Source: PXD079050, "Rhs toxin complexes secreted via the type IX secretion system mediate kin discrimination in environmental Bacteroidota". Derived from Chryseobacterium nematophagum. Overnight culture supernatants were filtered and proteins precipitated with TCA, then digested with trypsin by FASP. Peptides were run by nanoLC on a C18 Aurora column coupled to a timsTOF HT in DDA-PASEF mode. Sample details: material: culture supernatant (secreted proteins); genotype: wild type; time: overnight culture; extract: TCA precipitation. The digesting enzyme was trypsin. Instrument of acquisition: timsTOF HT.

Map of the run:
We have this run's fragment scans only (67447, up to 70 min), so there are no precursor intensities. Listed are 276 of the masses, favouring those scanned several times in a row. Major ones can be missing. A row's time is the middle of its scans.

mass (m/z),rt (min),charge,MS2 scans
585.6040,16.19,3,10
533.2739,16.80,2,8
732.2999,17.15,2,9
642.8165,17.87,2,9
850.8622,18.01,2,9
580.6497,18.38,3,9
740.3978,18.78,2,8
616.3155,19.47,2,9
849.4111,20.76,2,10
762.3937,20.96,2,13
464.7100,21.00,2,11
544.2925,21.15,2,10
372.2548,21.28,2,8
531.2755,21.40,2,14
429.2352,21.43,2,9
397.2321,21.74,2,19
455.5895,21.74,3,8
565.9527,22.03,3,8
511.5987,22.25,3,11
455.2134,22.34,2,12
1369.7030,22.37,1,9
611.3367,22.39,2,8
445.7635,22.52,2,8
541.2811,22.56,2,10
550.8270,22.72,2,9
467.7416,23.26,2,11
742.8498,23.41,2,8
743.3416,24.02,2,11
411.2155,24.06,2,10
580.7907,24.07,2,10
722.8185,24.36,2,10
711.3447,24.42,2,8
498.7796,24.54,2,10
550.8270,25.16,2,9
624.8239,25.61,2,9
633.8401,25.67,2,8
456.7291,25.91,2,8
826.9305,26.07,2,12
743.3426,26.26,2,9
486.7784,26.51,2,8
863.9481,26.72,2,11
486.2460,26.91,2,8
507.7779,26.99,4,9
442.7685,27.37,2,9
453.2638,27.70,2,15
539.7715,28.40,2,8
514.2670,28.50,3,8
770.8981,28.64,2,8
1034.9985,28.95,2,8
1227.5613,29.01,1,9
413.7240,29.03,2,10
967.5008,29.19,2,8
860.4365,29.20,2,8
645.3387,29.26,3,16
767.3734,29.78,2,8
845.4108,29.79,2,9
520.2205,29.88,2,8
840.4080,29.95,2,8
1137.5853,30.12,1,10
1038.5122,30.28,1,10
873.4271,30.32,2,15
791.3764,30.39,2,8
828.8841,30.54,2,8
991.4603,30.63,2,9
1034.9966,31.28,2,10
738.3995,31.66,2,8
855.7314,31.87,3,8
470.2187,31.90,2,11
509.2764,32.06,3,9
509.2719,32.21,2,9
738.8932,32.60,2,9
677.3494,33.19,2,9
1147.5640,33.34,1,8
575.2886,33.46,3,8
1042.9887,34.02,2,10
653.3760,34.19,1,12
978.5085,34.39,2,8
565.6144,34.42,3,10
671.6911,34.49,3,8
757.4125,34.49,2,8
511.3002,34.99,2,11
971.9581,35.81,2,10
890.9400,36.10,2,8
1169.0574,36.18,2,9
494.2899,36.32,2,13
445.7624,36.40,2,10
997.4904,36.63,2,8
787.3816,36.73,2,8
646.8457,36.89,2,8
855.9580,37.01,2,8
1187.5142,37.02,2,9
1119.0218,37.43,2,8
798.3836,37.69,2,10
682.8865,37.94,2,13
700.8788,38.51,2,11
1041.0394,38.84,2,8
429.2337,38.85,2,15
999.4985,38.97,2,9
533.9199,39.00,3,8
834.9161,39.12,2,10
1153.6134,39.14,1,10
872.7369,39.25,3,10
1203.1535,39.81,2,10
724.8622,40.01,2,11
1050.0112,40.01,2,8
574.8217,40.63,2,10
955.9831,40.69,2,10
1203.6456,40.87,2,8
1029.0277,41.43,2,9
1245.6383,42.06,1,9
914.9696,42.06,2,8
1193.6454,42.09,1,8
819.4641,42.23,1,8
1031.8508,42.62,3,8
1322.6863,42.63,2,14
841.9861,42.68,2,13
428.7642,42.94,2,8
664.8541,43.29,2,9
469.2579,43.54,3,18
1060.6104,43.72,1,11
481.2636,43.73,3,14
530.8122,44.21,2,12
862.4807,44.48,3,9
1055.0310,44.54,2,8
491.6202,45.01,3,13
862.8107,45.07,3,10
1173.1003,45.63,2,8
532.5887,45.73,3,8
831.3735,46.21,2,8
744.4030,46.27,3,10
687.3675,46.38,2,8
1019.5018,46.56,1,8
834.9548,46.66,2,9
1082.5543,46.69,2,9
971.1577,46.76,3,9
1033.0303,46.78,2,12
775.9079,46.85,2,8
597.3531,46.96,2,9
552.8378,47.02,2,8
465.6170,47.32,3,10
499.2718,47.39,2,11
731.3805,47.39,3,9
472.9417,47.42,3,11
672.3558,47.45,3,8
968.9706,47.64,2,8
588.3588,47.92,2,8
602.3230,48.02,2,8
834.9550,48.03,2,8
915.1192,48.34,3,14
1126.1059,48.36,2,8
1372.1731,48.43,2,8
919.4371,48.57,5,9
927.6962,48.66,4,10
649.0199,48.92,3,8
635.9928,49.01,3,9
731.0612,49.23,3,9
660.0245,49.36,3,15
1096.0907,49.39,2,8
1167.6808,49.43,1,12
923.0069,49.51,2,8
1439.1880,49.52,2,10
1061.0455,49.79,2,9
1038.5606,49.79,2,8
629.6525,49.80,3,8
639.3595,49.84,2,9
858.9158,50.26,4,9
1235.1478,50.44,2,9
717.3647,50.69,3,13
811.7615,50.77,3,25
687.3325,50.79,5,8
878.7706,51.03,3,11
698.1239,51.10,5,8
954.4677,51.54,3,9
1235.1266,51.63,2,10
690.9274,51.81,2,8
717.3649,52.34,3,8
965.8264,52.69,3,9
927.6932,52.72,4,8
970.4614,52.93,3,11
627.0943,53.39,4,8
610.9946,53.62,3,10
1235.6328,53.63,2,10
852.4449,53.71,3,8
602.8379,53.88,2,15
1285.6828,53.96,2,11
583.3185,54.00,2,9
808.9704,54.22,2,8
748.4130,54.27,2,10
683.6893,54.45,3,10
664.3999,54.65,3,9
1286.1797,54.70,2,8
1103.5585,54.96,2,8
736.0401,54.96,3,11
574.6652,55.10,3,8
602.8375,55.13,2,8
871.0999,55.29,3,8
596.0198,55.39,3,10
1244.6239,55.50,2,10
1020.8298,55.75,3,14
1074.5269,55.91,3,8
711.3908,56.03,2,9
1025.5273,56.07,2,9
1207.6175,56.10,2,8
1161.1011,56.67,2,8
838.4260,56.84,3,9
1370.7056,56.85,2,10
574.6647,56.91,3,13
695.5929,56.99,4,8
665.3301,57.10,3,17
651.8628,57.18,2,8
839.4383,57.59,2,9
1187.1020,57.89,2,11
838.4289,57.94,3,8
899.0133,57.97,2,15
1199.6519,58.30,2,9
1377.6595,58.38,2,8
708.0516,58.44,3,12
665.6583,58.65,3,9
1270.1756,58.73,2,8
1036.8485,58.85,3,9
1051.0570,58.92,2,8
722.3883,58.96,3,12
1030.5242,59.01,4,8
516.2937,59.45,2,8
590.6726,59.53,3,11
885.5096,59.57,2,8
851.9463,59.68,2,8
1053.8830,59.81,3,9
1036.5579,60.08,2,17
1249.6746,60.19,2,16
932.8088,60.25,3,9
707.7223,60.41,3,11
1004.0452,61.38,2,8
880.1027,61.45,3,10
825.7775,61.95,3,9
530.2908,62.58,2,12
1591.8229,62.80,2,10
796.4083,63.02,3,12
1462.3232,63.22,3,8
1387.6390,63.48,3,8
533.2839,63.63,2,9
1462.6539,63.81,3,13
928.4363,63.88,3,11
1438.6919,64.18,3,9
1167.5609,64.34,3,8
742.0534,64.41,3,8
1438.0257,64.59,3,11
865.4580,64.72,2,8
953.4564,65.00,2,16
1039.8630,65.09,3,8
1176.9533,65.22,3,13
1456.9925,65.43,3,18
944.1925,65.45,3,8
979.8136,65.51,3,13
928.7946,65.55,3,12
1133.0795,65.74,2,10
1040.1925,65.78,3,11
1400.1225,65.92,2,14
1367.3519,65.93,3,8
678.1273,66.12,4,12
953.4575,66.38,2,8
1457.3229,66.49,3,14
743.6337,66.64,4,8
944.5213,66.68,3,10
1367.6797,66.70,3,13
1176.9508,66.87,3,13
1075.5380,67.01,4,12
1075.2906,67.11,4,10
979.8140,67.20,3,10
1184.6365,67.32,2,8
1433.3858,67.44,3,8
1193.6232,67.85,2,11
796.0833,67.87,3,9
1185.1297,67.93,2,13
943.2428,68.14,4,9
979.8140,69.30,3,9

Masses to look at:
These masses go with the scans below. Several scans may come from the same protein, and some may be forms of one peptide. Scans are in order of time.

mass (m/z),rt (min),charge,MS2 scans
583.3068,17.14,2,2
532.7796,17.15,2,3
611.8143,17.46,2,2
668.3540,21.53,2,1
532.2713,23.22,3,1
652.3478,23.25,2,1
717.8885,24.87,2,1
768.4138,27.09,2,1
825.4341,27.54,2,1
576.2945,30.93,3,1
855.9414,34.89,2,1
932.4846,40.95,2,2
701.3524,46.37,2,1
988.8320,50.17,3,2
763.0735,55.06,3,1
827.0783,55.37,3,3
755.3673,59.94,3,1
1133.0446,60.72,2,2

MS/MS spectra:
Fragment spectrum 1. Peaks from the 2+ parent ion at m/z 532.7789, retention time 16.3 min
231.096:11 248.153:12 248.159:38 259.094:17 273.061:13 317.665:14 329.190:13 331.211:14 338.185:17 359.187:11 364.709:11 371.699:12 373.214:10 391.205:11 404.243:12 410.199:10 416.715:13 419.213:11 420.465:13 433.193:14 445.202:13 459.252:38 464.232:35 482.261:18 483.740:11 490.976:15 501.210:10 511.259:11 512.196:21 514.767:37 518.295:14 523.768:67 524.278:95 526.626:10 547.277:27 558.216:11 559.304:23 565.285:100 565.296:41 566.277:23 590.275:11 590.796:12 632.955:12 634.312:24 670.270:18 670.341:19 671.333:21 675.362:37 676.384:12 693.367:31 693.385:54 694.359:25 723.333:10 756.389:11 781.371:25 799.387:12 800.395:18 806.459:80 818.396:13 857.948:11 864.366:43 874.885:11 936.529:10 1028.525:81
Proposed peptides: {"EEIKTSETK": 0.99}
Ions assigned:
231.096 11 a2
248.153 12 ?
248.159 38 y2
259.094 17 b2
273.061 13 ?
317.665 14 ?
329.190 13 ?
331.211 14 ?
338.185 17 y6-H2O++
359.187 11 y3-H2O
364.709 11 ?
371.699 12 ?
373.214 10 ?
391.205 11 ?
404.243 12 ?
410.199 10 ?
416.715 13 ?
419.213 11 ?
420.465 13 ?
433.193 14 ?
445.202 13 ?
459.252 38 y8-H2O++
464.232 35 y4
482.261 18 b4-H2O
483.740 11 ?
490.976 15 ?
501.210 10 ?
511.259 11 ?
512.196 21 ?
514.767 37 ?
518.295 14 ?
523.768 67 p-H2O++
524.278 95 ?
526.626 10 ?
547.277 27 y5-H2O
558.216 11 ?
559.304 23 ?
565.285 100 y5
565.296 41 ?
566.277 23 ?
590.275 11 ?
590.796 12 ?
632.955 12 ?
634.312 24 ?
670.270 18 ?
670.341 19 b6-H2O
671.333 21 b6-NH3
675.362 37 y6-H2O
676.384 12 ?
693.367 31 ?
693.385 54 y6
694.359 25 ?
723.333 10 ?
756.389 11 ?
781.371 25 ?
799.387 12 b7-H2O
800.395 18 ?
806.459 80 y7
818.396 13 ?
857.948 11 ?
864.366 43 ?
874.885 11 ?
936.529 10 ?
1028.525 81 ?

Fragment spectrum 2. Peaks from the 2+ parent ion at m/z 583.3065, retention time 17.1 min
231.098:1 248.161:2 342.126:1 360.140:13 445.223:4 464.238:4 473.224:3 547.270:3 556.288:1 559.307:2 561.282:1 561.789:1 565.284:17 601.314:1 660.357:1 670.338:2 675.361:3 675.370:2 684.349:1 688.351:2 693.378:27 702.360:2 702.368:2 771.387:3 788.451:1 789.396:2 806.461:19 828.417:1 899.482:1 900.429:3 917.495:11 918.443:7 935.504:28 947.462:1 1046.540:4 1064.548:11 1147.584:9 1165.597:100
Compared with scan 1, the neutral mass is about 101.06 Da heavier. The peaks in common include scan 1's y2, y4, y5, y6 and y7. Moved by the same mass: scan 1's b2 to 360.14 (b3 here).
Proposed peptides: {"TEEIKTSETK": 0.99}
Ions assigned:
231.098 1 b2
248.161 2 y2
342.126 1 b3-H2O
360.140 13 b3
445.223 4 ?
464.238 4 y4
473.224 3 b4
547.270 3 y5-H2O
556.288 1 ?
559.307 2 ?
561.282 1 ?
561.789 1 ?
565.284 17 y5
601.314 1 b5
660.357 1 ?
670.338 2 ?
675.361 3 ?
675.370 2 y6-H2O
684.349 1 ?
688.351 2 ?
693.378 27 y6
702.360 2 ?
702.368 2 b6
771.387 3 b7-H2O
788.451 1 y7-H2O
789.396 2 b7
806.461 19 y7
828.417 1 ?
899.482 1 ?
900.429 3 b8-H2O
917.495 11 y8-H2O
918.443 7 b8
935.504 28 y8
947.462 1 ?
1046.540 4 y9-H2O
1064.548 11 y9
1147.584 9 ?
1165.597 100 p

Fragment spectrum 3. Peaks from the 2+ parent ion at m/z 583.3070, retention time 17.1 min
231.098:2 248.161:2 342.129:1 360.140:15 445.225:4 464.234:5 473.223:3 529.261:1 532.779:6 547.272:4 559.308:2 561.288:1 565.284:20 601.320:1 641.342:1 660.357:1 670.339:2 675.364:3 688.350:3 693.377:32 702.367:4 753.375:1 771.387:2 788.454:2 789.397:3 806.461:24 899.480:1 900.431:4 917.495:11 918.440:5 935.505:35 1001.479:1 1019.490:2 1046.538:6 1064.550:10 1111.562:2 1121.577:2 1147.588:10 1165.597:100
The same precursor as scan 2 and at about the same time. The peaks in common include that scan's b8, y2, y4, y5, y6, y7, y8 and y9.
Proposed peptides: {"TEEIKTSETK": 0.99}
Ions assigned:
231.098 2 b2
248.161 2 y2
342.129 1 b3-H2O
360.140 15 b3
445.225 4 ?
464.234 5 y4
473.223 3 b4
529.261 1 ?
532.779 6 y9++
547.272 4 y5-H2O
559.308 2 ?
561.288 1 ?
565.284 20 y5
601.320 1 b5
641.342 1 ?
660.357 1 ?
670.339 2 ?
675.364 3 y6-H2O
688.350 3 ?
693.377 32 y6
702.367 4 b6
753.375 1 ?
771.387 2 b7-H2O
788.454 2 y7-H2O
789.397 3 b7
806.461 24 y7
899.480 1 ?
900.431 4 b8-H2O
917.495 11 y8-H2O
918.440 5 b8
935.505 35 y8
1001.479 1 b9-H2O
1019.490 2 b9
1046.538 6 y9-H2O
1064.550 10 y9
1111.562 2 ?
1121.577 2 ?
1147.588 10 ?
1165.597 100 p

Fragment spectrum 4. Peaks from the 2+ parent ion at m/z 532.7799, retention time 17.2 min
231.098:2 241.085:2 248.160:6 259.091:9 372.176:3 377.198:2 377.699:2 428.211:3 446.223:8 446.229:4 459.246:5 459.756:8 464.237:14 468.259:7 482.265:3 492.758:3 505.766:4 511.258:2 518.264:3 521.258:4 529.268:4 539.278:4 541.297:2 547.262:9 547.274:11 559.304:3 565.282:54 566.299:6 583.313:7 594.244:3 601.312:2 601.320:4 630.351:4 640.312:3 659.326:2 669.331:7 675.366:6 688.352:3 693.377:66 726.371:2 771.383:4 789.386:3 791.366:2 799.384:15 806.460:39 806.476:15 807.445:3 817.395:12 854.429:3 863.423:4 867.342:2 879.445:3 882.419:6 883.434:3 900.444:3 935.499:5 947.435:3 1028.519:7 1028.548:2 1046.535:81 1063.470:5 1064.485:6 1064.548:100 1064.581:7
The same precursor as scan 1. The peaks in common include that scan's b2, y2, y4, y5, y6 and y7.
Proposed peptides: {"EEIKTSETK": 0.99}
Ions assigned:
231.098 2 a2
241.085 2 b2-H2O
248.160 6 y2
259.091 9 b2
372.176 3 b3
377.198 2 y3
377.699 2 ?
428.211 3 ?
446.223 8 y4-H2O
446.229 4 ?
459.246 5 y8-H2O++
459.756 8 ?
464.237 14 y4
468.259 7 y8++
482.265 3 b4-H2O
492.758 3 ?
505.766 4 ?
511.258 2 ?
518.264 3 ?
521.258 4 ?
529.268 4 ?
539.278 4 ?
541.297 2 ?
547.262 9 ?
547.274 11 y5-H2O
559.304 3 ?
565.282 54 y5
566.299 6 ?
583.313 7 b5-H2O
594.244 3 ?
601.312 2 ?
601.320 4 b5
630.351 4 ?
640.312 3 ?
659.326 2 ?
669.331 7 ?
675.366 6 y6-H2O
688.352 3 b6
693.377 66 y6
726.371 2 ?
771.383 4 ?
789.386 3 ?
791.366 2 ?
799.384 15 b7-H2O
806.460 39 y7
806.476 15 ?
807.445 3 ?
817.395 12 b7
854.429 3 ?
863.423 4 ?
867.342 2 ?
879.445 3 ?
882.419 6 ?
883.434 3 ?
900.444 3 b8-H2O
935.499 5 y8
947.435 3 ?
1028.519 7 ?
1028.548 2 ?
1046.535 81 ?
1063.470 5 ?
1064.485 6 ?
1064.548 100 p
1064.581 7 ?

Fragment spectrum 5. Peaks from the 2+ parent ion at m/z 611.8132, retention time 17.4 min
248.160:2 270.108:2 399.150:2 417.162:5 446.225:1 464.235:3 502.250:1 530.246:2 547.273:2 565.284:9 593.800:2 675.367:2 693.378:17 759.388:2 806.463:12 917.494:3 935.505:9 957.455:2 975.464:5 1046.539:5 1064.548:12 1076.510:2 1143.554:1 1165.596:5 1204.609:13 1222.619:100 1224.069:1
Relative to scan 3, this peptide measures about 57.01 Da heavier. Recurring here: scan 3's y2, y4, y5, y6, y7, y8 and y9. Moved by the same mass: scan 3's b3 to 417.16 (b4 here), b4 to 530.25 (b5 here), b6 to 759.39 (b7 here), b8 to 975.46 (b9 here), b9 to 1076.51 (b10 here).
Proposed peptides: {"GTEEIKTSETK": 0.99}
Ions assigned:
248.160 2 y2
270.108 2 b3-H2O
399.150 2 b4-H2O
417.162 5 b4
446.225 1 y4-H2O
464.235 3 y4
502.250 1 a5
530.246 2 b5
547.273 2 y5-H2O
565.284 9 y5
593.800 2 ?
675.367 2 y6-H2O
693.378 17 y6
759.388 2 b7
806.463 12 y7
917.494 3 y8-H2O
935.505 9 y8
957.455 2 b9-H2O
975.464 5 b9
1046.539 5 y9-H2O
1064.548 12 y9
1076.510 2 b10
1143.554 1 ?
1165.596 5 y10
1204.609 13 ?
1222.619 100 p
1224.069 1 ?

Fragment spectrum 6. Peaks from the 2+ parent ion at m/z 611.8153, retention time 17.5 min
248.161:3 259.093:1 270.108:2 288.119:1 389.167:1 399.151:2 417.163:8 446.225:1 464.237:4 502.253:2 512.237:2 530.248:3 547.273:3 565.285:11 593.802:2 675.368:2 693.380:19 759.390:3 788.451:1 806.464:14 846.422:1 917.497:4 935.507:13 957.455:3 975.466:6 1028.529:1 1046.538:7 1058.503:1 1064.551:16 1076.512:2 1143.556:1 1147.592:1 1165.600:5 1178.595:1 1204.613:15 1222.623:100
The same precursor as scan 5 and at about the same time. The peaks in common include that scan's y2, y4, y5, y6, y7, y8, y9 and y10.
Proposed peptides: {"GTEEIKTSETK": 0.99}
Ions assigned:
248.161 3 y2
259.093 1 int EE
270.108 2 b3-H2O
288.119 1 b3
389.167 1 a4
399.151 2 b4-H2O
417.163 8 b4
446.225 1 y4-H2O
464.237 4 y4
502.253 2 a5
512.237 2 b5-H2O
530.248 3 b5
547.273 3 y5-H2O
565.285 11 y5
593.802 2 ?
675.368 2 y6-H2O
693.380 19 y6
759.390 3 b7
788.451 1 y7-H2O
806.464 14 y7
846.422 1 b8
917.497 4 y8-H2O
935.507 13 y8
957.455 3 b9-H2O
975.466 6 b9
1028.529 1 ?
1046.538 7 y9-H2O
1058.503 1 b10-H2O
1064.551 16 y9
1076.512 2 b10
1143.556 1 ?
1147.592 1 y10-H2O
1165.600 5 y10
1178.595 1 ?
1204.613 15 ?
1222.623 100 p

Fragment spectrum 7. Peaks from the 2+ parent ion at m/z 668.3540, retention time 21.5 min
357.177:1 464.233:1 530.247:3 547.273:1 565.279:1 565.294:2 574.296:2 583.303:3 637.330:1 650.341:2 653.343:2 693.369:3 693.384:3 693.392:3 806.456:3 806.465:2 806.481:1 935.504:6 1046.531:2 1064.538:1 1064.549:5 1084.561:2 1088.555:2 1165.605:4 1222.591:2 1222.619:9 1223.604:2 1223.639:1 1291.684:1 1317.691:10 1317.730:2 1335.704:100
Relative to scan 6, the neutral mass is about 113.08 Da heavier. Recurring here: scan 6's y4, y5, y6, y7, y8, y9 and y10. Shifted by that mass: that scan's b4 to 530.25 (b5 here), b9 to 1088.56 (b10 here).
Proposed peptides: {"LGTEEIKTSETK": 0.99}
Ions assigned:
357.177 1 ?
464.233 1 y4
530.247 3 b5
547.273 1 y5-H2O
565.279 1 y5
565.294 2 ?
574.296 2 y10-H2O++
583.303 3 y10++
637.330 1 ?
650.341 2 ?
653.343 2 ?
693.369 3 ?
693.384 3 y6
693.392 3 ?
806.456 3 ?
806.465 2 y7
806.481 1 ?
935.504 6 y8
1046.531 2 y9-H2O
1064.538 1 ?
1064.549 5 y9
1084.561 2 ?
1088.555 2 b10
1165.605 4 y10
1222.591 2 ?
1222.619 9 y11
1223.604 2 ?
1223.639 1 ?
1291.684 1 ?
1317.691 10 ?
1317.730 2 ?
1335.704 100 p

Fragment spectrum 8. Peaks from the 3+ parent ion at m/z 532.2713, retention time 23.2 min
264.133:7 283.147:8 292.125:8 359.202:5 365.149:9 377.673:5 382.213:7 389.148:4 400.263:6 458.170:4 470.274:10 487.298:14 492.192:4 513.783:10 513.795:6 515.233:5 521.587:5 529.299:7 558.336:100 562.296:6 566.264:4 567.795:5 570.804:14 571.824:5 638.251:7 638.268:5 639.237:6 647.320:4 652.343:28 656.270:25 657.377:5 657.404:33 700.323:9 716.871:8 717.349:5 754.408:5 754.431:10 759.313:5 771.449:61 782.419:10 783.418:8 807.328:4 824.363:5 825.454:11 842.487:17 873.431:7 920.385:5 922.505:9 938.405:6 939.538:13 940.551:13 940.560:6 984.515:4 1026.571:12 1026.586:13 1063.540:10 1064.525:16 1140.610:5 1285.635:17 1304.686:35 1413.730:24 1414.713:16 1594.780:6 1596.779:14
Proposed peptides: {"YQYNSPANVASRPK": 0.99}
Ions assigned:
264.133 7 a2
283.147 8 ?
292.125 8 b2
359.202 5 ?
365.149 9 int YNS
377.673 5 ?
382.213 7 ?
389.148 4 ?
400.263 6 y3
458.170 4 ?
470.274 10 y9++
487.298 14 y4
492.192 4 ?
513.783 10 y10++
513.795 6 ?
515.233 5 ?
521.587 5 ?
529.299 7 ?
558.336 100 y5
562.296 6 y11-NH3++
566.264 4 ?
567.795 5 ?
570.804 14 y11++
571.824 5 ?
638.251 7 b5-H2O
638.268 5 ?
639.237 6 b5-NH3
647.320 4 ?
652.343 28 y12++
656.270 25 b5
657.377 5 ?
657.404 33 y6
700.323 9 ?
716.871 8 ?
717.349 5 ?
754.408 5 ?
754.431 10 y7-NH3
759.313 5 ?
771.449 61 y7
782.419 10 ?
783.418 8 ?
807.328 4 b7-NH3
824.363 5 b7
825.454 11 y8-NH3
842.487 17 y8
873.431 7 ?
920.385 5 b8-H2O
922.505 9 y9-NH3
938.405 6 b8
939.538 13 y9
940.551 13 ?
940.560 6 ?
984.515 4 ?
1026.571 12 y10
1026.586 13 ?
1063.540 10 ?
1064.525 16 ?
1140.610 5 y11
1285.635 17 ?
1304.686 35 ?
1413.730 24 y13-H2O
1414.713 16 y13-NH3
1594.780 6 ?
1596.779 14 ?

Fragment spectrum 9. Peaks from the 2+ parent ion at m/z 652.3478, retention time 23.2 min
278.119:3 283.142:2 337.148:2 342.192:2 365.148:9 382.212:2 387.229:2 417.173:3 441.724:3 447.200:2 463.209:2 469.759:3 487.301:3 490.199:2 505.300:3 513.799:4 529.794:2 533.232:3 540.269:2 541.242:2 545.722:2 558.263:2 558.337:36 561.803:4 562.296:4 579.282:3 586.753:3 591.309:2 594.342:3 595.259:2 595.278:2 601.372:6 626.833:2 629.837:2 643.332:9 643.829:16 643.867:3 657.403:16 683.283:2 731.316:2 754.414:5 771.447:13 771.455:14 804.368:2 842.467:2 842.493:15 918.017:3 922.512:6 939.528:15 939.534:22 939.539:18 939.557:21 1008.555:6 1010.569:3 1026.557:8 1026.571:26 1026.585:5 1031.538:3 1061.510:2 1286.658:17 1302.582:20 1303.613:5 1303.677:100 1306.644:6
Relative to scan 8, the neutral mass is about 291.11 Da lighter. Recurring here: scan 8's y4, y5, y6, y7, y8, y9 and y10.
Proposed peptides: {"YNSPANVASRPK": 0.99}
Ions assigned:
278.119 3 b2
283.142 2 int PAN
337.148 2 a3
342.192 2 ?
365.148 9 b3
382.212 2 int PANV
387.229 2 ?
417.173 3 ?
441.724 3 ?
447.200 2 ?
463.209 2 ?
469.759 3 ?
487.301 3 y4
490.199 2 ?
505.300 3 ?
513.799 4 ?
529.794 2 ?
533.232 3 b5
540.269 2 ?
541.242 2 ?
545.722 2 ?
558.263 2 ?
558.337 36 y5
561.803 4 y11-H2O++
562.296 4 y11-NH3++
579.282 3 b11++
586.753 3 ?
591.309 2 ?
594.342 3 ?
595.259 2 ?
595.278 2 ?
601.372 6 ?
626.833 2 ?
629.837 2 ?
643.332 9 p-H2O++
643.829 16 p-NH3++
643.867 3 ?
657.403 16 y6
683.283 2 ?
731.316 2 ?
754.414 5 y7-NH3
771.447 13 y7
771.455 14 ?
804.368 2 ?
842.467 2 ?
842.493 15 y8
918.017 3 ?
922.512 6 y9-NH3
939.528 15 ?
939.534 22 ?
939.539 18 y9
939.557 21 ?
1008.555 6 y10-H2O
1010.569 3 ?
1026.557 8 ?
1026.571 26 y10
1026.585 5 ?
1031.538 3 ?
1061.510 2 ?
1286.658 17 ?
1302.582 20 ?
1303.613 5 ?
1303.677 100 p
1306.644 6 ?

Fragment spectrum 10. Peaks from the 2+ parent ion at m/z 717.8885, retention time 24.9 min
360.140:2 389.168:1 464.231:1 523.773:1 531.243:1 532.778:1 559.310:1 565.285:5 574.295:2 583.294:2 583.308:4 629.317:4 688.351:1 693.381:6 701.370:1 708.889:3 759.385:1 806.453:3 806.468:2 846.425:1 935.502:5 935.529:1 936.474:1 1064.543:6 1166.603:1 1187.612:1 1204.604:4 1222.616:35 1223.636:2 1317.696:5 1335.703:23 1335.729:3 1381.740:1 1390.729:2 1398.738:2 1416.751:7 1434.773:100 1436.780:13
Relative to scan 7, this peptide measures about 99.07 Da heavier. The peaks in common include that scan's y4, y5, y6, y7, y8, y9, y10++ and y11. Moved by the same mass: that scan's b5 to 629.32 (b6 here), b10 to 1187.61 (b11 here).
Proposed peptides: {"VLGTEEIKTSETK": 0.99}
Ions assigned:
360.140 2 int TEE
389.168 1 ?
464.231 1 y4
523.773 1 y9-H2O++
531.243 1 ?
532.778 1 y9++
559.310 1 ?
565.285 5 y5
574.295 2 y10-H2O++
583.294 2 y10++
583.308 4 ?
629.317 4 b6
688.351 1 ?
693.381 6 y6
701.370 1 ?
708.889 3 p-H2O++
759.385 1 ?
806.453 3 ?
806.468 2 y7
846.425 1 ?
935.502 5 y8
935.529 1 ?
936.474 1 ?
1064.543 6 y9
1166.603 1 ?
1187.612 1 b11
1204.604 4 y11-H2O
1222.616 35 y11
1223.636 2 ?
1317.696 5 y12-H2O
1335.703 23 y12
1335.729 3 ?
1381.740 1 ?
1390.729 2 ?
1398.738 2 ?
1416.751 7 ?
1434.773 100 p
1436.780 13 ?

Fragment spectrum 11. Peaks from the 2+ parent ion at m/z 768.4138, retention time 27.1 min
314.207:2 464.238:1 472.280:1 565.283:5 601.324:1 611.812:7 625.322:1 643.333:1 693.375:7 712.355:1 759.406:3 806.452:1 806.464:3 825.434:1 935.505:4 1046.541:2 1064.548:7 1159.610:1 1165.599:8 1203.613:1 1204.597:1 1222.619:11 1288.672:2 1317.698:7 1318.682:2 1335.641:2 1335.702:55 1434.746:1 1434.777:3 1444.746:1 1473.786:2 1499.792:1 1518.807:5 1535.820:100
Against scan 10, the neutral mass is about 101.05 Da heavier. The peaks in common include that scan's y4, y5, y6, y7, y8, y9, y11 and y12. Shifted by that mass: scan 10's b11 to 1288.67 (b12 here).
Proposed peptides: {"TVLGTEEIKTSETK": 0.99}
Ions assigned:
314.207 2 b3
464.238 1 y4
472.280 1 b5
565.283 5 y5
601.324 1 b6
611.812 7 y11++
625.322 1 ?
643.333 1 ?
693.375 7 y6
712.355 1 b7-H2O
759.406 3 p-H2O++
806.452 1 ?
806.464 3 y7
825.434 1 b8-H2O
935.505 4 y8
1046.541 2 y9-H2O
1064.548 7 y9
1159.610 1 b11
1165.599 8 y10
1203.613 1 ?
1204.597 1 y11-H2O
1222.619 11 y11
1288.672 2 b12
1317.698 7 y12-H2O
1318.682 2 y12-NH3
1335.641 2 ?
1335.702 55 y12
1434.746 1 ?
1434.777 3 y13
1444.746 1 ?
1473.786 2 ?
1499.792 1 ?
1518.807 5 ?
1535.820 100 p

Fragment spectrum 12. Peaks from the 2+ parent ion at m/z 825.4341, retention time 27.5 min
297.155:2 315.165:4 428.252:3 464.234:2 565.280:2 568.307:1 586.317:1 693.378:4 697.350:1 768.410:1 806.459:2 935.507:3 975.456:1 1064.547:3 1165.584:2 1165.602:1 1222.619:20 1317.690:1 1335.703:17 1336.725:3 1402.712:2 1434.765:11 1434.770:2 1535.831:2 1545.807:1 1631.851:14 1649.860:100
Against scan 11, this peptide measures about 114.04 Da heavier. Shared peaks include scan 11's y6, y7, y8, y9, y10, y11, y12 and y13. Moved by the same mass: that scan's b3 to 428.25 (b4 here), b5 to 586.32 (b6 here), b12 to 1402.71 (b13 here).
Proposed peptides: {"NTVLGTEEIKTSETK": 0.99}
Ions assigned:
297.155 2 b3-H2O
315.165 4 b3
428.252 3 b4
464.234 2 y4
565.280 2 y5
568.307 1 b6-H2O
586.317 1 b6
693.378 4 y6
697.350 1 b7-H2O
768.410 1 y14++
806.459 2 y7
935.507 3 y8
975.456 1 ?
1064.547 3 y9
1165.584 2 ?
1165.602 1 y10
1222.619 20 y11
1317.690 1 y12-H2O
1335.703 17 y12
1336.725 3 ?
1402.712 2 b13
1434.765 11 ?
1434.770 2 y13
1535.831 2 y14
1545.807 1 ?
1631.851 14 ?
1649.860 100 p

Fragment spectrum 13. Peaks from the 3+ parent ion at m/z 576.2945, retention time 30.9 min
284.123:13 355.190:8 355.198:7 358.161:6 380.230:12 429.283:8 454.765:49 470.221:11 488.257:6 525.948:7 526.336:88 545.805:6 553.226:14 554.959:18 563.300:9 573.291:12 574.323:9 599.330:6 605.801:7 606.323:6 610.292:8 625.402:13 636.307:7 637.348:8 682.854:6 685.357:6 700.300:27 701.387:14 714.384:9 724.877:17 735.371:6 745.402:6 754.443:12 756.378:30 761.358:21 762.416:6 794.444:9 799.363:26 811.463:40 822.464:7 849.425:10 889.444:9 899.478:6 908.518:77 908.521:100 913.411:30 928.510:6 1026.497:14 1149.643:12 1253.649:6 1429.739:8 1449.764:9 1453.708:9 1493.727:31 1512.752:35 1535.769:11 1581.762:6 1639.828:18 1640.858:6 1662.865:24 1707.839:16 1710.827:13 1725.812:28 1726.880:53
Proposed peptides: {"SKEEVKINVFDM(ox)SGK": 0.99}
Ions assigned:
284.123 13 ?
355.190 8 ?
355.198 7 ?
358.161 6 int EEV
380.230 12 ?
429.283 8 ?
454.765 49 ?
470.221 11 ?
488.257 6 ?
525.948 7 ?
526.336 88 ?
545.805 6 ?
553.226 14 y5
554.959 18 p-CH4SO+++
563.300 9 ?
573.291 12 b5
574.323 9 ?
599.330 6 ?
605.801 7 ?
606.323 6 ?
610.292 8 ?
625.402 13 ?
636.307 7 ?
637.348 8 ?
682.854 6 y12-H2O++
685.357 6 ?
700.300 27 y6
701.387 14 b6
714.384 9 ?
724.877 17 ?
735.371 6 y7-CH4SO
745.402 6 ?
754.443 12 ?
756.378 30 y13++
761.358 21 ?
762.416 6 ?
794.444 9 ?
799.363 26 y7
811.463 40 ?
822.464 7 ?
849.425 10 ?
889.444 9 ?
899.478 6 ?
908.518 77 ?
908.521 100 ?
913.411 30 y8
928.510 6 b8
1026.497 14 y9
1149.643 12 ?
1253.649 6 y11
1429.739 8 ?
1449.764 9 ?
1453.708 9 ?
1493.727 31 y13-H2O
1512.752 35 ?
1535.769 11 ?
1581.762 6 ?
1639.828 18 y14
1640.858 6 ?
1662.865 24 ?
1707.839 16 ?
1710.827 13 ?
1725.812 28 ?
1726.880 53 p

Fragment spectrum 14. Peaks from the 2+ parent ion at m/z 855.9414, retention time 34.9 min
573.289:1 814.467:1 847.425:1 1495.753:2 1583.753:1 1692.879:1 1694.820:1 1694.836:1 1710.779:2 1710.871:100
Proposed peptides: {"SKEEVKINVFDMSGK": 0.60}
Ions assigned:
573.289 1 b5
814.467 1 b7
847.425 1 p-NH3++
1495.753 2 y13
1583.753 1 ?
1692.879 1 ?
1694.820 1 ?
1694.836 1 ?
1710.779 2 ?
1710.871 100 p

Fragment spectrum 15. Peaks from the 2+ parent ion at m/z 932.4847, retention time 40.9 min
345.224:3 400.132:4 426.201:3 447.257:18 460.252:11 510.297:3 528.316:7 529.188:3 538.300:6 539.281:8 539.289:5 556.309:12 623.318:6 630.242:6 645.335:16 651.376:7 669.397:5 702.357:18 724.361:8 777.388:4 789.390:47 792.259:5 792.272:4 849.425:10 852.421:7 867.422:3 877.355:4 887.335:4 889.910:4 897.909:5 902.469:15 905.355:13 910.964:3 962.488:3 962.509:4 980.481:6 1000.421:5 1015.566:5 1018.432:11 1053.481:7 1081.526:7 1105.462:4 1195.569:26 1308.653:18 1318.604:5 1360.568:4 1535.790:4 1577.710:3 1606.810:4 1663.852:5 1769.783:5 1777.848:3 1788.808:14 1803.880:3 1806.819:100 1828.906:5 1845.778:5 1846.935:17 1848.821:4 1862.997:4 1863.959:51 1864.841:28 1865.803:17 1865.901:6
Proposed peptides: {"SLGANIINTQQTYN(deam)GLR": 0.98}
Ions assigned:
345.224 3 y3
400.132 4 ?
426.201 3 b5-NH3
447.257 18 ?
460.252 11 y4
510.297 3 ?
528.316 7 a6
529.188 3 ?
538.300 6 b6-H2O
539.281 8 b6-NH3
539.289 5 ?
556.309 12 b6
623.318 6 y5
630.242 6 ?
645.335 16 ?
651.376 7 b7-H2O
669.397 5 b7
702.357 18 ?
724.361 8 y6
777.388 4 ?
789.390 47 ?
792.259 5 ?
792.272 4 ?
849.425 10 ?
852.421 7 y7
867.422 3 ?
877.355 4 ?
887.335 4 ?
889.910 4 ?
897.909 5 ?
902.469 15 ?
905.355 13 ?
910.964 3 ?
962.488 3 ?
962.509 4 ?
980.481 6 y8
1000.421 5 ?
1015.566 5 ?
1018.432 11 ?
1053.481 7 ?
1081.526 7 y9
1105.462 4 ?
1195.569 26 y10
1308.653 18 y11
1318.604 5 ?
1360.568 4 ?
1535.790 4 y13
1577.710 3 ?
1606.810 4 y14
1663.852 5 y15
1769.783 5 ?
1777.848 3 ?
1788.808 14 ?
1803.880 3 ?
1806.819 100 ?
1828.906 5 ?
1845.778 5 ?
1846.935 17 ?
1848.821 4 ?
1862.997 4 ?
1863.959 51 p
1864.841 28 ?
1865.803 17 ?
1865.901 6 ?

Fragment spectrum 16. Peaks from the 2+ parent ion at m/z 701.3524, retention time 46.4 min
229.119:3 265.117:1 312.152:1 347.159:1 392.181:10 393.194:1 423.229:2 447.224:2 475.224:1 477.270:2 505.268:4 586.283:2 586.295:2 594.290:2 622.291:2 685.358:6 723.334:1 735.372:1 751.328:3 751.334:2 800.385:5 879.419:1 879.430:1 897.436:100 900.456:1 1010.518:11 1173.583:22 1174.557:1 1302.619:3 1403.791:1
Proposed peptides: {"VEYLPDVYFEK": 0.99}
Ions assigned:
229.119 3 b2
265.117 1 ?
312.152 1 ?
347.159 1 ?
392.181 10 b3
393.194 1 ?
423.229 2 y3
447.224 2 ?
475.224 1 ?
477.270 2 a4
505.268 4 b4
586.283 2 y4
586.295 2 ?
594.290 2 ?
622.291 2 int PDVYF
685.358 6 y5
723.334 1 ?
735.372 1 ?
751.328 3 int PDVYFE
751.334 2 ?
800.385 5 y6
879.419 1 ?
879.430 1 y7-H2O
897.436 100 y7
900.456 1 ?
1010.518 11 y8
1173.583 22 y9
1174.557 1 ?
1302.619 3 y10
1403.791 1 ?

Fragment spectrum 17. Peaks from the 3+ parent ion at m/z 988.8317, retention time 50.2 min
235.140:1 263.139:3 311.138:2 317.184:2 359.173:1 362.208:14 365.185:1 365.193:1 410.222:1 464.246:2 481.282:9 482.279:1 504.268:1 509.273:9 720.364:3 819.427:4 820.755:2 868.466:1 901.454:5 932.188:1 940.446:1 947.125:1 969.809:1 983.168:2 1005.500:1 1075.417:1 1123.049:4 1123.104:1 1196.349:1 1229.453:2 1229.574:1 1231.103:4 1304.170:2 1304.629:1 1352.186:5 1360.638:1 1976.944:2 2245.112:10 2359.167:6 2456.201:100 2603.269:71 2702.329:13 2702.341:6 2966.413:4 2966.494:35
Proposed peptides: {"YVVFPNPTYDEFFVGNIDKSKEEVK": 0.90}
Ions assigned:
235.140 1 a2
263.139 3 b2
311.138 2 ?
317.184 2 ?
359.173 1 int FPN
362.208 14 b3
365.185 1 ?
365.193 1 ?
410.222 1 ?
464.246 2 ?
481.282 9 a4
482.279 1 ?
504.268 1 y4
509.273 9 b4
720.364 3 b6
819.427 4 ?
820.755 2 ?
868.466 1 ?
901.454 5 b8-NH3
932.188 1 ?
940.446 1 ?
947.125 1 ?
969.809 1 ?
983.168 2 p-NH3+++
1005.500 1 ?
1075.417 1 ?
1123.049 4 y19++
1123.104 1 ?
1196.349 1 ?
1229.453 2 ?
1229.574 1 ?
1231.103 4 b21++
1304.170 2 ?
1304.629 1 ?
1352.186 5 ?
1360.638 1 ?
1976.944 2 ?
2245.112 10 y19
2359.167 6 y20
2456.201 100 y21
2603.269 71 y22
2702.329 13 y23
2702.341 6 ?
2966.413 4 ?
2966.494 35 ?

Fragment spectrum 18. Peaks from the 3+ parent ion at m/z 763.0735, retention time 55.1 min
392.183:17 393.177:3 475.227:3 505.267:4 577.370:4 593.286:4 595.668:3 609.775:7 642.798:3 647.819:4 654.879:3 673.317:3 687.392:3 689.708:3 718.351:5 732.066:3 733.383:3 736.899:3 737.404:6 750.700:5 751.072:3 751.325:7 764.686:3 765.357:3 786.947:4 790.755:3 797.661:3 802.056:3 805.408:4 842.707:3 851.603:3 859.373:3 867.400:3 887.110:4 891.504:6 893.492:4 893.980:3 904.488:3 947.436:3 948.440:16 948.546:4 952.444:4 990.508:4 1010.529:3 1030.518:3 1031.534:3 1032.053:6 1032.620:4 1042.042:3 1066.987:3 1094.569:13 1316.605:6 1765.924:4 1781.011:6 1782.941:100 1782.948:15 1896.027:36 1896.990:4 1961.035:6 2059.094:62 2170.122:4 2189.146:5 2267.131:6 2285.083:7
Against scan 16, this peptide measures about 885.51 Da heavier. Shared peaks include scan 16's b3 and b4. Moved by the same mass: scan 16's y7 to 1782.94 (y15 here), y8 to 1896.03 (y16 here), y9 to 2059.09 (y17 here).
Proposed peptides: {"VEYLPDVYFEKNNVFVLAK": 0.90}
Ions assigned:
392.183 17 b3
393.177 3 ?
475.227 3 int NNVF
505.267 4 b4
577.370 4 y5
593.286 4 ?
595.668 3 ?
609.775 7 ?
642.798 3 ?
647.819 4 ?
654.879 3 ?
673.317 3 ?
687.392 3 ?
689.708 3 ?
718.351 5 ?
732.066 3 ?
733.383 3 ?
736.899 3 ?
737.404 6 ?
750.700 5 ?
751.072 3 ?
751.325 7 int PDVYFE
764.686 3 ?
765.357 3 ?
786.947 4 ?
790.755 3 ?
797.661 3 ?
802.056 3 ?
805.408 4 ?
842.707 3 ?
851.603 3 ?
859.373 3 ?
867.400 3 ?
887.110 4 ?
891.504 6 ?
893.492 4 ?
893.980 3 ?
904.488 3 ?
947.436 3 ?
948.440 16 ?
948.546 4 ?
952.444 4 ?
990.508 4 ?
1010.529 3 ?
1030.518 3 ?
1031.534 3 ?
1032.053 6 ?
1032.620 4 y9
1042.042 3 ?
1066.987 3 ?
1094.569 13 y18++
1316.605 6 ?
1765.924 4 y15-NH3
1781.011 6 ?
1782.941 100 y15
1782.948 15 ?
1896.027 36 y16
1896.990 4 ?
1961.035 6 ?
2059.094 62 y17
2170.122 4 y18-H2O
2189.146 5 ?
2267.131 6 ?
2285.083 7 ?

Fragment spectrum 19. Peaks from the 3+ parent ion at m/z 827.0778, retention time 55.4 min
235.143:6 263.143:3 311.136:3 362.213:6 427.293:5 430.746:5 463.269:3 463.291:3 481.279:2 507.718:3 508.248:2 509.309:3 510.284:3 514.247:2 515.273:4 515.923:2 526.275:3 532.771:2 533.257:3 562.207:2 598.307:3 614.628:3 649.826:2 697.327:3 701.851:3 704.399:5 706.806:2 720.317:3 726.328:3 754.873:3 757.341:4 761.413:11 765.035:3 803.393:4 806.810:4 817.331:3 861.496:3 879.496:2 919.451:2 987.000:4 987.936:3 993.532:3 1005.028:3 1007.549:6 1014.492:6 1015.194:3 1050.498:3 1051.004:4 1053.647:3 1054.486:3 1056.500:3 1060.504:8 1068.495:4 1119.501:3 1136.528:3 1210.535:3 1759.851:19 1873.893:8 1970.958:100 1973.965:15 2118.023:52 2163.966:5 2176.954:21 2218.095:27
Relative to scan 17, the neutral mass is about 485.26 Da lighter. Shared peaks include that scan's b2 and b3. Shifted by that mass: that scan's y19 to 1759.85 (y15 here), y20 to 1873.89 (y16 here), y21 to 1970.96 (y17 here).
Proposed peptides: {"YVVFPNPTYDEFFVGNIDKSK": 0.99}
Ions assigned:
235.143 6 a2
263.143 3 b2
311.136 3 ?
362.213 6 b3
427.293 5 ?
430.746 5 y8++
463.269 3 ?
463.291 3 ?
481.279 2 ?
507.718 3 ?
508.248 2 ?
509.309 3 ?
510.284 3 ?
514.247 2 ?
515.273 4 ?
515.923 2 ?
526.275 3 ?
532.771 2 ?
533.257 3 ?
562.207 2 ?
598.307 3 ?
614.628 3 ?
649.826 2 ?
697.327 3 ?
701.851 3 ?
704.399 5 y6
706.806 2 ?
720.317 3 ?
726.328 3 ?
754.873 3 ?
757.341 4 ?
761.413 11 y7
765.035 3 ?
803.393 4 ?
806.810 4 ?
817.331 3 ?
861.496 3 ?
879.496 2 ?
919.451 2 ?
987.000 4 ?
987.936 3 ?
993.532 3 ?
1005.028 3 ?
1007.549 6 y9
1014.492 6 ?
1015.194 3 ?
1050.498 3 y18-H2O++
1051.004 4 y18-NH3++
1053.647 3 ?
1054.486 3 ?
1056.500 3 ?
1060.504 8 ?
1068.495 4 ?
1119.501 3 ?
1136.528 3 ?
1210.535 3 ?
1759.851 19 y15
1873.893 8 y16
1970.958 100 y17
1973.965 15 ?
2118.023 52 b18
2163.966 5 ?
2176.954 21 ?
2218.095 27 ?

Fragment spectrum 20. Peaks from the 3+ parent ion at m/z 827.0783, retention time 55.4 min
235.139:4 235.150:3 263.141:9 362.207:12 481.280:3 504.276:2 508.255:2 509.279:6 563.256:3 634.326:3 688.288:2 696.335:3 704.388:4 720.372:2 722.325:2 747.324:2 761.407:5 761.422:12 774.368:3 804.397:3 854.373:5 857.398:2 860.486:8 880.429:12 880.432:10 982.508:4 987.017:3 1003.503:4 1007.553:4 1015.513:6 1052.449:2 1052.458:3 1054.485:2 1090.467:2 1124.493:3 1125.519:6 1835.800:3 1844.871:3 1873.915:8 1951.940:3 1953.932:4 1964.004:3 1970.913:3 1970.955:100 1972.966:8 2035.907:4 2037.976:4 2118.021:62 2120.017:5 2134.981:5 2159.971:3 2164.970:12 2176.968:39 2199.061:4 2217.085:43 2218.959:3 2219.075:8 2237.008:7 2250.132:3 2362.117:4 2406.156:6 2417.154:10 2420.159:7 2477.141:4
The same precursor as scan 19 and at about the same time. Recurring here: that scan's b2, b3, b18, y6, y7, y9, y16 and y17.
Proposed peptides: {"YVVFPNPTYDEFFVGNIDKSK": 0.99}
Ions assigned:
235.139 4 a2
235.150 3 ?
263.141 9 b2
362.207 12 b3
481.280 3 a4
504.276 2 y9++
508.255 2 ?
509.279 6 b4
563.256 3 ?
634.326 3 ?
688.288 2 ?
696.335 3 ?
704.388 4 y6
720.372 2 b6
722.325 2 ?
747.324 2 ?
761.407 5 ?
761.422 12 y7
774.368 3 ?
804.397 3 ?
854.373 5 ?
857.398 2 ?
860.486 8 y8
880.429 12 y15++
880.432 10 ?
982.508 4 ?
987.017 3 ?
1003.503 4 ?
1007.553 4 y9
1015.513 6 ?
1052.449 2 ?
1052.458 3 ?
1054.485 2 ?
1090.467 2 ?
1124.493 3 ?
1125.519 6 ?
1835.800 3 ?
1844.871 3 ?
1873.915 8 y16
1951.940 3 ?
1953.932 4 y17-NH3
1964.004 3 ?
1970.913 3 ?
1970.955 100 y17
1972.966 8 ?
2035.907 4 ?
2037.976 4 ?
2118.021 62 b18
2120.017 5 ?
2134.981 5 ?
2159.971 3 ?
2164.970 12 ?
2176.968 39 ?
2199.061 4 y19-H2O
2217.085 43 y19
2218.959 3 ?
2219.075 8 ?
2237.008 7 ?
2250.132 3 ?
2362.117 4 ?
2406.156 6 ?
2417.154 10 ?
2420.159 7 ?
2477.141 4 ?

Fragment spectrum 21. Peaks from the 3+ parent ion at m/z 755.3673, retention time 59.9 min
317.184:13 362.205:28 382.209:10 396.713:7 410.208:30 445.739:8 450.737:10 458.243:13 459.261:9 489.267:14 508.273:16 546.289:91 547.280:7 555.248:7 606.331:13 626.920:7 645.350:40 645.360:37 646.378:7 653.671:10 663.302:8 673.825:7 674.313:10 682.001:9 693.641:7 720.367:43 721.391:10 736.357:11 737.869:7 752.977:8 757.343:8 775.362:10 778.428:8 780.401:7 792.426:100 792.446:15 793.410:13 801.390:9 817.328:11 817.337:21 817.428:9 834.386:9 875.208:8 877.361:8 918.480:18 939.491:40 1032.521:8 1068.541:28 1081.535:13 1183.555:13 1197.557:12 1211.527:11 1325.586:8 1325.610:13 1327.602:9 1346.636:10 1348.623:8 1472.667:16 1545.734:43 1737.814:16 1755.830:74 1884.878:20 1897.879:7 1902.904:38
Relative to scan 19, the neutral mass is about 215.13 Da lighter. The peaks in common include scan 19's b3. Moved by the same mass: scan 19's y6 to 489.27 (y4 here), y7 to 546.29 (y5 here), y9 to 792.43 (y7 here), y17 to 1755.83 (y15 here).
Proposed peptides: {"YVVFPNPTYDEFFVGNIDK": 0.99}
Ions assigned:
317.184 13 ?
362.205 28 b3
382.209 10 ?
396.713 7 y7++
410.208 30 ?
445.739 8 ?
450.737 10 ?
458.243 13 int VFPN
459.261 9 ?
489.267 14 y4
508.273 16 ?
546.289 91 y5
547.280 7 ?
555.248 7 ?
606.331 13 b5
626.920 7 ?
645.350 40 ?
645.360 37 y6
646.378 7 ?
653.671 10 ?
663.302 8 ?
673.825 7 y11++
674.313 10 ?
682.001 9 ?
693.641 7 ?
720.367 43 b6
721.391 10 ?
736.357 11 ?
737.869 7 ?
752.977 8 ?
757.343 8 ?
775.362 10 ?
778.428 8 ?
780.401 7 ?
792.426 100 y7
792.446 15 ?
793.410 13 ?
801.390 9 ?
817.328 11 ?
817.337 21 ?
817.428 9 b7
834.386 9 ?
875.208 8 ?
877.361 8 ?
918.480 18 b8
939.491 40 y8
1032.521 8 ?
1068.541 28 y9
1081.535 13 b9
1183.555 13 y10
1197.557 12 ?
1211.527 11 ?
1325.586 8 ?
1325.610 13 b11
1327.602 9 ?
1346.636 10 y11
1348.623 8 ?
1472.667 16 b12
1545.734 43 ?
1737.814 16 y15-H2O
1755.830 74 y15
1884.878 20 y16-H2O
1897.879 7 ?
1902.904 38 y16

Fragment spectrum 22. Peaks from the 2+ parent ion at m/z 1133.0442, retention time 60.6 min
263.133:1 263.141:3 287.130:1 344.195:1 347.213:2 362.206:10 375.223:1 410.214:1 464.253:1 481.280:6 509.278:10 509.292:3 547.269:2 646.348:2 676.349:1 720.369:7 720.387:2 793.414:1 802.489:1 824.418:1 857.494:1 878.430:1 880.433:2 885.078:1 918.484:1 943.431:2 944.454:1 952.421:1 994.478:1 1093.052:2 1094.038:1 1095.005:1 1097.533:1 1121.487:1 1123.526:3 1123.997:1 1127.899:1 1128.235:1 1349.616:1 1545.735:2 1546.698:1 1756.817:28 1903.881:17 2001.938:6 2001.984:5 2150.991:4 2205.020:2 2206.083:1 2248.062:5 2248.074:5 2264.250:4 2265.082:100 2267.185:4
Against scan 21, the neutral mass is about 0.99 Da heavier. Shared peaks include scan 21's b3, b6 and b8. Shifted by that mass: that scan's y6 to 646.35, y7 to 793.41, y15 to 1756.82, y16 to 1903.88.
Proposed peptides: {"YVVFPNPTYDEFFVGN(deam)IDK": 0.95}
Ions assigned:
263.133 1 ?
263.141 3 b2
287.130 1 ?
344.195 1 b3-H2O
347.213 2 ?
362.206 10 b3
375.223 1 y3
410.214 1 ?
464.253 1 ?
481.280 6 a4
509.278 10 b4
509.292 3 ?
547.269 2 y5
646.348 2 y6
676.349 1 ?
720.369 7 b6
720.387 2 ?
793.414 1 y7
802.489 1 ?
824.418 1 ?
857.494 1 ?
878.430 1 ?
880.433 2 ?
885.078 1 ?
918.484 1 b8
943.431 2 y16-H2O++
944.454 1 ?
952.421 1 ?
994.478 1 ?
1093.052 2 ?
1094.038 1 ?
1095.005 1 ?
1097.533 1 ?
1121.487 1 ?
1123.526 3 ?
1123.997 1 ?
1127.899 1 ?
1128.235 1 ?
1349.616 1 ?
1545.735 2 y13
1546.698 1 ?
1756.817 28 y15
1903.881 17 y16
2001.938 6 ?
2001.984 5 ?
2150.991 4 ?
2205.020 2 ?
2206.083 1 ?
2248.062 5 ?
2248.074 5 ?
2264.250 4 ?
2265.082 100 p
2267.185 4 ?

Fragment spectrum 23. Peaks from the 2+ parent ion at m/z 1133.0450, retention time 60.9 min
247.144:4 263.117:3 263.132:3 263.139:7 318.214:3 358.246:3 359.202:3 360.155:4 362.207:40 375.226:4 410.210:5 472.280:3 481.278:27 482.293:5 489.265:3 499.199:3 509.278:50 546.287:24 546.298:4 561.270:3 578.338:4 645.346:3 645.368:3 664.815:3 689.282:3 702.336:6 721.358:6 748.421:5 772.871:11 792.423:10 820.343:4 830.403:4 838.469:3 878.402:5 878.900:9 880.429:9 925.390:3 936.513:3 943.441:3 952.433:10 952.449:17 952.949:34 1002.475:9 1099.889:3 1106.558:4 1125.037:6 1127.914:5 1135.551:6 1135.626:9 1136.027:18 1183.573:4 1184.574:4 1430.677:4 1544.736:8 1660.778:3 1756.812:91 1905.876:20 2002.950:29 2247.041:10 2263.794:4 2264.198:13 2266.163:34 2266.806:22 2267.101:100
Same precursor as scan 22 and at about the same time. A modification may sit on another residue here, which would move the fragments between the two sites. Shared peaks include scan 22's b2, b3, b4, y3 and y15.
Proposed peptides: {"YVVFPN(deam)PTYDEFFVGNIDK": 0.98}
Ions assigned:
247.144 4 int VF
263.117 3 ?
263.132 3 ?
263.139 7 b2
318.214 3 ?
358.246 3 ?
359.202 3 ?
360.155 4 int FPN(deam)
362.207 40 b3
375.226 4 y3
410.210 5 ?
472.280 3 ?
481.278 27 ?
482.293 5 ?
489.265 3 y4
499.199 3 ?
509.278 50 b4
546.287 24 y5
546.298 4 ?
561.270 3 ?
578.338 4 ?
645.346 3 y6
645.368 3 ?
664.815 3 y11-H2O++
689.282 3 int PN(deam)PTYD
702.336 6 ?
721.358 6 b6
748.421 5 ?
772.871 11 y13++
792.423 10 y7
820.343 4 ?
830.403 4 ?
838.469 3 ?
878.402 5 ?
878.900 9 y15++
880.429 9 ?
925.390 3 ?
936.513 3 ?
943.441 3 y16-H2O++
952.433 10 y16++
952.449 17 ?
952.949 34 ?
1002.475 9 ?
1099.889 3 ?
1106.558 4 ?
1125.037 6 ?
1127.914 5 ?
1135.551 6 ?
1135.626 9 ?
1136.027 18 ?
1183.573 4 y10
1184.574 4 y10 isotope
1430.677 4 ?
1544.736 8 y13
1660.778 3 ?
1756.812 91 y15
1905.876 20 ?
2002.950 29 y17
2247.041 10 ?
2263.794 4 ?
2264.198 13 ?
2266.163 34 ?
2266.806 22 ?
2267.101 100 ?

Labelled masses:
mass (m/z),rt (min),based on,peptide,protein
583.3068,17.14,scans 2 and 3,TEEIKTSETK,T9SS C-terminal target domain-containing protein (A0A3M7LDK6)
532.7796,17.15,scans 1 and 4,EEIKTSETK,T9SS C-terminal target domain-containing protein (A0A3M7LDK6)
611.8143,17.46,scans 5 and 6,GTEEIKTSETK,T9SS C-terminal target domain-containing protein (A0A3M7LDK6)
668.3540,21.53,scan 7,LGTEEIKTSETK,T9SS C-terminal target domain-containing protein (A0A3M7LDK6)
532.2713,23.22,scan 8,YQYNSPANVASRPK,T9SS C-terminal target domain-containing protein (A0A3M7LDK6)
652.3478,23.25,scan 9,YNSPANVASRPK,T9SS C-terminal target domain-containing protein (A0A3M7LDK6)
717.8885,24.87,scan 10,VLGTEEIKTSETK,T9SS C-terminal target domain-containing protein (A0A3M7LDK6)
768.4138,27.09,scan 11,TVLGTEEIKTSETK,T9SS C-terminal target domain-containing protein (A0A3M7LDK6)
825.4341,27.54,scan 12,NTVLGTEEIKTSETK,T9SS C-terminal target domain-containing protein (A0A3M7LDK6)
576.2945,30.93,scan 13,SKEEVKINVFDM(ox)SGK,T9SS C-terminal target domain-containing protein (A0A3M7LDK6)
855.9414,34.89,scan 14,SKEEVKINVFDMSGK (uncertain),"T9SS C-terminal target domain-containing protein (A0A3M7LDK6), if the peptide is right"
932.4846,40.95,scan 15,SLGANIINTQQTYN(deam)GLR,T9SS C-terminal target domain-containing protein (A0A3M7LDK6)
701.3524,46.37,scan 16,VEYLPDVYFEK,T9SS C-terminal target domain-containing protein (A0A3M7LDK6)
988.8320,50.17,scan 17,YVVFPNPTYDEFFVGNIDKSKEEVK,T9SS C-terminal target domain-containing protein (A0A3M7LDK6)
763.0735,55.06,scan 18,VEYLPDVYFEKNNVFVLAK,T9SS C-terminal target domain-containing protein (A0A3M7LDK6)
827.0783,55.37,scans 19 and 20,YVVFPNPTYDEFFVGNIDKSK,T9SS C-terminal target domain-containing protein (A0A3M7LDK6)
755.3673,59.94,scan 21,YVVFPNPTYDEFFVGNIDK,T9SS C-terminal target domain-containing protein (A0A3M7LDK6)
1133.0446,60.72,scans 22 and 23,YVVFPN(deam)PTYDEFFVGNIDK,T9SS C-terminal target domain-containing protein (A0A3M7LDK6)

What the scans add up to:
- Scans 1, 2, 3, 4, 5, 6, 7, 8, 9, 10, 11, 12, 13, 15, 16, 17, 18, 19, 20, 21, 22 and 23: 16 peptides of T9SS C-terminal target domain-containing protein (D1632_01190, A0A3M7LDK6). These scans cover residues 57-73, 128-146, 406-419 and 764-812 of its 855 residues. Scan 14 may belong here too.